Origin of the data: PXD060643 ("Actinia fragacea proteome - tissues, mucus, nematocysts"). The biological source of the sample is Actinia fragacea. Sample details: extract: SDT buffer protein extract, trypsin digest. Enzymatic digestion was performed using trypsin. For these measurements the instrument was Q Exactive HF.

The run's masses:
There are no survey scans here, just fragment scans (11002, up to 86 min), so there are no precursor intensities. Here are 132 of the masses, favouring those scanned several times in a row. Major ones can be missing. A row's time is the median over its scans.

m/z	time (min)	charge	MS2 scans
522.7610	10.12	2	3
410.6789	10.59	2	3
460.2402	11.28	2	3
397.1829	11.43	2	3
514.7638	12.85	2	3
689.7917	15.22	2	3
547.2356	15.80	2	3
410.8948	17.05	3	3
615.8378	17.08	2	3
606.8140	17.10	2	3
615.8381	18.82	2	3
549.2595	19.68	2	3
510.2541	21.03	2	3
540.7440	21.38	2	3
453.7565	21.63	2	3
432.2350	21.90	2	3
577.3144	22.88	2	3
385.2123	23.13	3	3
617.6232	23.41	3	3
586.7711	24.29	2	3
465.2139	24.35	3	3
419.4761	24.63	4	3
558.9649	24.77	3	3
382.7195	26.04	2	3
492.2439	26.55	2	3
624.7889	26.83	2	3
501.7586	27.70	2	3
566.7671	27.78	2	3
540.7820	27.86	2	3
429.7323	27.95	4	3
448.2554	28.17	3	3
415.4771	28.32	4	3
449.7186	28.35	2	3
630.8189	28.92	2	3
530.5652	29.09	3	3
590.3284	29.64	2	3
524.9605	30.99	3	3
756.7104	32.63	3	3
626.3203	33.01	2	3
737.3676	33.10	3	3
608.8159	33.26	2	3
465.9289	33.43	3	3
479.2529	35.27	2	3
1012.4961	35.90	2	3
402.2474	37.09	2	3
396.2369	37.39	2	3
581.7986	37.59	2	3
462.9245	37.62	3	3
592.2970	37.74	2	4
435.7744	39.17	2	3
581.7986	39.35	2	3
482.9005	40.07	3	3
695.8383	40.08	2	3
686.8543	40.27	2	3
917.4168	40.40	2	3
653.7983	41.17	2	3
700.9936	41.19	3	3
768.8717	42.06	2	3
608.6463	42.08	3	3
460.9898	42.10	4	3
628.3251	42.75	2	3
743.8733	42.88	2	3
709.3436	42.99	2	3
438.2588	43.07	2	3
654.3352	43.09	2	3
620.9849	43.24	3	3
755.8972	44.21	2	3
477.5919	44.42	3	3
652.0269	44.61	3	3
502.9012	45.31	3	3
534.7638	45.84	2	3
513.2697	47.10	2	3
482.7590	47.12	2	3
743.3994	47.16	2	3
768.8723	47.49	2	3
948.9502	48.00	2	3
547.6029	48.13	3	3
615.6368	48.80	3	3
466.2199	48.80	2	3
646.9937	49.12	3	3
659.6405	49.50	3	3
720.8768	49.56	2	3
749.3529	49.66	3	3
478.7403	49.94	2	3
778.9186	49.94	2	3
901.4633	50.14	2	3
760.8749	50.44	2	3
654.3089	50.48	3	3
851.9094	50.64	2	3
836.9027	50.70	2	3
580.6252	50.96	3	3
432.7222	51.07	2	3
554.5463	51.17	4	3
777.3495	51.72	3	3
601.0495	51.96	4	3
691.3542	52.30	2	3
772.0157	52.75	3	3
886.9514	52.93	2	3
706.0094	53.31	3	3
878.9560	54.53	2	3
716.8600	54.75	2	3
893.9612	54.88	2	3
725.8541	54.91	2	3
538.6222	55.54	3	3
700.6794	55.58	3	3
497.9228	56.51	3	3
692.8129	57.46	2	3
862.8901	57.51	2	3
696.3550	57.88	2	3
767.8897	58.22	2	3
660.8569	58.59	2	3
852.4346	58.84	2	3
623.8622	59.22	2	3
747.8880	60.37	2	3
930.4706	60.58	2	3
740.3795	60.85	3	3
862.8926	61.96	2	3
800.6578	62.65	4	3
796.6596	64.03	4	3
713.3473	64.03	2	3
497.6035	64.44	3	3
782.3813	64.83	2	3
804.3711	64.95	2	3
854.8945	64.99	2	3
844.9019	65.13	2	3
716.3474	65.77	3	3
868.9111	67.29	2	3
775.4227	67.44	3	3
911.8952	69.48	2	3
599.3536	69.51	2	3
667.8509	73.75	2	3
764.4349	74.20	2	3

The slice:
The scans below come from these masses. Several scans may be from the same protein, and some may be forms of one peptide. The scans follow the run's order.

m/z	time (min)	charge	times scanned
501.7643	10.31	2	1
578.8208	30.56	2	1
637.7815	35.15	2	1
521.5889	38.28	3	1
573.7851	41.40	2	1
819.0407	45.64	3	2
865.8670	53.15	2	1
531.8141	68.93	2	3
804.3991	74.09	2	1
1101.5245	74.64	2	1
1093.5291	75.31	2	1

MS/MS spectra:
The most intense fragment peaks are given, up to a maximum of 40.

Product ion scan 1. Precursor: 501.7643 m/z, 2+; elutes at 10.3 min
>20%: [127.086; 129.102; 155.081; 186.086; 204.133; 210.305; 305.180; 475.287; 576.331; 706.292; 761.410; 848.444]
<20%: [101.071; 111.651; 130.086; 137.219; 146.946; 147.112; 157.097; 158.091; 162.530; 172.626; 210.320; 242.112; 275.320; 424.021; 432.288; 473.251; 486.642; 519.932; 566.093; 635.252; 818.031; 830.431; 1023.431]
Assignment: GPSGQTGLTGK [0.99]
Protein: Collagen alpha-1(I) chain-like (LOC116295454, A0A6P8I2P7, Actinia tenebrosa)
What each peak is:
mz,ion
127.086,a2
848.444,y9
155.081,b2
576.331,y6
761.410,y8
129.102,y1-H2O
305.180,y3
204.133,y2
186.086,int. GQ
475.287,y5
473.251,y10(2+)
147.112,y1
101.071,imm Q
242.112,b3
830.431,y9-H2O
130.086,y1-NH3
158.091,int. GQ-CO

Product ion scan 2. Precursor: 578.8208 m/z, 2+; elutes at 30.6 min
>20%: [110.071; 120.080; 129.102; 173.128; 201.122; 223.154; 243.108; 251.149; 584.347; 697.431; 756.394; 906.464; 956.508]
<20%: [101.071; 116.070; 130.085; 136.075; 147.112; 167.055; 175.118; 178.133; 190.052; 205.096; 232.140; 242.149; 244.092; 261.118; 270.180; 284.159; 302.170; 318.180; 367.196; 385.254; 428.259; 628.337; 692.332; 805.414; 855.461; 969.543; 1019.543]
Assignment: TVTVQAGDIPR [0.99]
Protein: Uncharacterized protein LOC116288152 (LOC116288152, A0A6P8HDV8, Actinia tenebrosa)
What each peak is:
mz,ion
173.128,a2
201.122,b2
756.394,y7
956.508,y9
175.118,y1
101.071,imm Q
244.092,int. AGD
628.337,y6
855.461,y8
385.254,y3
302.170,b3
284.159,b3-H2O

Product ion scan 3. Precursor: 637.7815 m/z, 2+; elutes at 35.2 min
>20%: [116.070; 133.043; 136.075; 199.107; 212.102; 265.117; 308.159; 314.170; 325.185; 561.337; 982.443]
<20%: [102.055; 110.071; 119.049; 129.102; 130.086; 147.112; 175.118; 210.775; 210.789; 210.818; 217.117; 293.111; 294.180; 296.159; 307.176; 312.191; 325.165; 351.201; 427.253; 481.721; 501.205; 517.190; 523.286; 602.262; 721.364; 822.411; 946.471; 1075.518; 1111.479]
Assignment: YEC[+57.0215]TC[+57.0215]PIGFK [0.99]
Protein: Fibropellin-1-like (LOC116299776, A0A6P8I8G8, Actinia tenebrosa)
What each peak is:
mz,ion
136.075,imm Y
561.337,y5
265.117,a2
982.443,y8
133.043,imm C(cam)
129.102,y1-H2O
293.111,b2
147.112,y1
351.201,y3
822.411,y7
721.364,y6
102.055,imm E
130.086,y1-NH3
1111.479,y9
294.180,y2

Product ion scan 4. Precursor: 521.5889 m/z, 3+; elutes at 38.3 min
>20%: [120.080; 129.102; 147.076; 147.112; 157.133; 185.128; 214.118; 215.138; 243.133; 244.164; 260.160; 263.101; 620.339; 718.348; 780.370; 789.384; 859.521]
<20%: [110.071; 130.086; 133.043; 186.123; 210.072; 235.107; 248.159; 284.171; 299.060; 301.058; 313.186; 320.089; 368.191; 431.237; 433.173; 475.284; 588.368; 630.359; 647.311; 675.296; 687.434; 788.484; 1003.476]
Assignment: IEIGM[+15.9949]DVAASEFHK [0.99]
Protein: Enolase (LOC116297526, A0A6P8I1G4, Actinia tenebrosa)
What each peak is:
mz,ion
120.080,imm F
215.138,a2
789.384,y7
243.133,b2
147.112,y1
129.102,y1-H2O
718.348,y6
110.071,imm H
284.171,y2
320.089,int. GM[+15.9949]D
647.311,y5
433.173,int. IGM[+15.9949]D
130.086,y1-NH3
431.237,y3
675.296,b6
1003.476,b10

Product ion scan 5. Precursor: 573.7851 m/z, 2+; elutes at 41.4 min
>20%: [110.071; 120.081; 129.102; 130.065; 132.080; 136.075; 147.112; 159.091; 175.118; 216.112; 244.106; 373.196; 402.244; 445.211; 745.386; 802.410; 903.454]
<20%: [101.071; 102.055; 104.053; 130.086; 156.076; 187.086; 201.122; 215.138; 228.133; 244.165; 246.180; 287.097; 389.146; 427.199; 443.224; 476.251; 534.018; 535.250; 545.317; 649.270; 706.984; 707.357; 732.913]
Assignment: GWTGPLC[+57.0215]EVK [0.99]
Protein: Fibropellin-1-like (LOC116299776, A0A6P8I8G8, Actinia tenebrosa)
What each peak is:
mz,ion
802.410,y7
903.454,y8
244.106,b2
216.112,a2
129.102,y1-H2O
147.112,y1
159.091,imm W
745.386,y6
373.196,y6(2+)
102.055,imm E
130.086,y1-NH3
535.250,y4
246.180,y2
389.146,int. C[+57.0215]EV
443.224,y8-H2O(2+)

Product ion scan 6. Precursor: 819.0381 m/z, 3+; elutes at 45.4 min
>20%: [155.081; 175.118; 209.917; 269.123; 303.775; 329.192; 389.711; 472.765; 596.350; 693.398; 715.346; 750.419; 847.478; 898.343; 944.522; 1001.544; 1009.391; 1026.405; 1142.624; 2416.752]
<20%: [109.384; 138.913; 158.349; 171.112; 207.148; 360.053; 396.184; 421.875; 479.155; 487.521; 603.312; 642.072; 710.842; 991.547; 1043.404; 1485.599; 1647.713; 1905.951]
Assignment: GAPGPQGPC[+57.0215]GM[+15.9949]PGNC[+57.0215]GPPGPPGLPGR [0.85]
Protein: Cuticle collagen 1-like (LOC116296469, A0A6P8I6L0, Actinia tenebrosa)
What each peak is:
mz,ion
847.478,y9
329.192,y3
472.765,y10(2+)
944.522,y10
715.346,y15(2+)
1026.405,b11
693.398,y7
596.350,y6
1001.544,y11
750.419,y8
155.081,int. PG
269.123,int. PGN
175.118,y1
171.112,int. GL

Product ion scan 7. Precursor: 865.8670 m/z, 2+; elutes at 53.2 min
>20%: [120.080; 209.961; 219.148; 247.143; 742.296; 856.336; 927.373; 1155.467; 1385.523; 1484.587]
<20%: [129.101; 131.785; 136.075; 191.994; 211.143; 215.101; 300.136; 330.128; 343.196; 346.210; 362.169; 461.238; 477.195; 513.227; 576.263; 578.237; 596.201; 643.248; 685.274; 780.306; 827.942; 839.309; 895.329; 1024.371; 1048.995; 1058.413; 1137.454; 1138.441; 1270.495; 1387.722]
Assignment: VFVDDPMANGGDHDEL [0.99]
Protein: Reticulocalbin-2-like (LOC116288785, A0A6P8HFX3, Actinia tenebrosa)
What each peak is:
mz,ion
219.148,a2
247.143,b2
1155.467,y11
120.080,imm F
1385.523,y13
856.336,y8
742.296,y7
927.373,y9
1484.587,y14
1270.495,y12
330.128,int. VDD
578.237,y11(2+)
513.227,y4
1138.441,y11-NH3
1058.413,y10
1137.454,y11-H2O
477.195,int. FVDD
362.169,int. FVD
346.210,b3
839.309,y8-NH3
576.263,b5
685.274,y6
461.238,b4
300.136,int. PMA
215.101,int. VD

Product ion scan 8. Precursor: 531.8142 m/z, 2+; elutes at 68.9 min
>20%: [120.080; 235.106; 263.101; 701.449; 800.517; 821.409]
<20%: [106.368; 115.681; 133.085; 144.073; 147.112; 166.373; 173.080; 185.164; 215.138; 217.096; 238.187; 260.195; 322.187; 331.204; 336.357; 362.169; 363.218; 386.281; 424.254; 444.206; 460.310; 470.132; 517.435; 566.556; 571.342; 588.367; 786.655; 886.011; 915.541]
Assignment: unassigned

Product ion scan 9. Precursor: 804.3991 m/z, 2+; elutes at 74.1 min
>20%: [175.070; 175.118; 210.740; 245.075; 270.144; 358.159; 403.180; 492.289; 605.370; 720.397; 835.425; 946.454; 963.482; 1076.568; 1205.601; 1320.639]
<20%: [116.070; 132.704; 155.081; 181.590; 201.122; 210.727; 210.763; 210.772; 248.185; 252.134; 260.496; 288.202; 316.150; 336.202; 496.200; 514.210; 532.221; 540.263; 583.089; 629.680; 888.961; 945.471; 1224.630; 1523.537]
Assignment: SSLDELQDDLGFLR [0.99]
Protein: Prefoldin subunit 3 (LOC116286305, A0A6P8H7D5, Actinia tenebrosa)
What each peak is:
mz,ion
963.482,y8
835.425,y7
1076.568,y9
1320.639,y11
720.397,y6
605.370,y5
270.144,b3-H2O
1205.601,y10
175.118,y1
175.070,b2
358.159,int. LDE
946.454,y8-NH3
492.289,y4
245.075,int. DE
403.180,b4
514.210,b5-H2O
945.471,y8-H2O
288.202,y2
316.150,int. SLD
201.122,int. SL
532.221,b5

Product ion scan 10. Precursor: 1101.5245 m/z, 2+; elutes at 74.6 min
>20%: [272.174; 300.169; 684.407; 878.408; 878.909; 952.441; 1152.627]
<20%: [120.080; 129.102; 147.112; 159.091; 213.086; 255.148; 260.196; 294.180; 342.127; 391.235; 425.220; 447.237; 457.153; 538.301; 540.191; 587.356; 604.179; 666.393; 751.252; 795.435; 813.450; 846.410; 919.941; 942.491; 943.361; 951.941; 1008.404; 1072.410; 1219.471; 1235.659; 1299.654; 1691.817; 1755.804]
Assignment: WLFPDEDM[+15.9949]PLEEPPVMIK [0.99]
Protein: Reticulocalbin-2-like (LOC116288785, A0A6P8HFX3, Actinia tenebrosa)
What each peak is:
mz,ion
684.407,y6
300.169,b2
272.174,a2
1152.627,y10
878.909,y15(2+) M+1
952.441,y16(2+) M+1
878.408,y15(2+)
1691.817,y15-CH4SO
457.153,int. PDED
1755.804,y15
951.941,y16(2+)
391.235,y3
813.450,y7
919.941,y16-CH4SO(2+)
846.410,y15-CH4SO(2+)
260.196,y2
342.127,int. PDE
425.220,int. PPVM
587.356,y5
147.112,y1
294.180,int. PPV
942.491,y8
447.237,b3
538.301,int. PPVMI
213.086,int. PD
1235.659,y11-CH4SO
120.080,imm F
1299.654,y11
159.091,imm W
795.435,y7-H2O
129.102,y1-H2O

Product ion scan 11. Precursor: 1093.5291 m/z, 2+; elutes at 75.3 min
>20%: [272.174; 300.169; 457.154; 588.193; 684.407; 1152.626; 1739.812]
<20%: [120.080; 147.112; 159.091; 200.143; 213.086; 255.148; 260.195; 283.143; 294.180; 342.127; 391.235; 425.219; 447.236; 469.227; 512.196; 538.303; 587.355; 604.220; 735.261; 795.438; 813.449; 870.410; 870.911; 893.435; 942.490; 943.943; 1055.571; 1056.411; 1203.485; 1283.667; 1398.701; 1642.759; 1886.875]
Relative to scan 10, this peptide measures about 15.99 Da lighter. The peaks in common include scan 10's y1, y2, y3, y5, y6, y7, y8 and y10. Moved by the same mass, divided by the ion's charge: scan 10's y11 to 1283.667, y15 to 1739.812, y15(2+) to 870.410, y16(2+) to 943.943.
Assignment: WLFPDEDMPLEEPPVMIK [0.99]
Protein: Reticulocalbin-2-like (LOC116288785, A0A6P8HFX3, Actinia tenebrosa)
What each peak is:
mz,ion
684.407,y6
300.169,b2
272.174,a2
1152.626,y10
1739.812,y15
457.154,int. PDED
588.193,int. PDEDM
1283.667,y11
813.449,y7
342.127,int. PDE
870.911,y15(2+) M+1
391.235,y3
943.943,y16(2+)
538.303,int. PPVMI
425.219,int. PPVM
447.236,b3
213.086,int. PD
159.091,imm W
469.227,int. PLEE
870.410,y15(2+)
120.080,imm F
1398.701,y12
587.355,y5
147.112,y1
942.490,y8
795.438,y7-H2O
294.180,int. PPV
260.195,y2
1642.759,y14
1886.875,y16
1055.571,y9

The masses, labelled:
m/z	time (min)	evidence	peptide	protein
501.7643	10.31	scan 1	GPSGQTGLTGK	Collagen alpha-1(I) chain-like (A0A6P8I2P7)
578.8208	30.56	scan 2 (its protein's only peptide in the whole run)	TVTVQAGDIPR	Uncharacterized protein LOC116288152 (A0A6P8HDV8) (rests on one peptide)
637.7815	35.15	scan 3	YEC[+57.0215]TC[+57.0215]PIGFK	Fibropellin-1-like (A0A6P8I8G8)
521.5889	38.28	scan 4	IEIGM[+15.9949]DVAASEFHK	Enolase (A0A6P8I1G4)
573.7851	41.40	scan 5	GWTGPLC[+57.0215]EVK	Fibropellin-1-like (A0A6P8I8G8)
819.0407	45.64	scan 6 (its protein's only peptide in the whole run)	GAPGPQGPC[+57.0215]GM[+15.9949]PGNC[+57.0215]GPPGPPGLPGR	Cuticle collagen 1-like (A0A6P8I6L0) (rests on one peptide)
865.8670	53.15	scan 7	VFVDDPMANGGDHDEL	Reticulocalbin-2-like (A0A6P8HFX3)
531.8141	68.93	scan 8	unlabelled	-
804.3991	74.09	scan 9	SSLDELQDDLGFLR	Prefoldin subunit 3 (A0A6P8H7D5)
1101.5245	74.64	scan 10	WLFPDEDM[+15.9949]PLEEPPVMIK	Reticulocalbin-2-like (A0A6P8HFX3)
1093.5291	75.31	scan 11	WLFPDEDMPLEEPPVMIK	Reticulocalbin-2-like (A0A6P8HFX3)

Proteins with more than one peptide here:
- Scans 3 and 5: 2 peptides of Fibropellin-1-like (LOC116299776, A0A6P8I8G8, Actinia tenebrosa). These scans cover residues 231-240 and 438-447 of its 794 residues.
- Scans 7, 10 and 11: 2 peptides of Reticulocalbin-2-like (LOC116288785, A0A6P8HFX3, Actinia tenebrosa). These scans cover residues 317-334 and 355-370 of its 370 residues.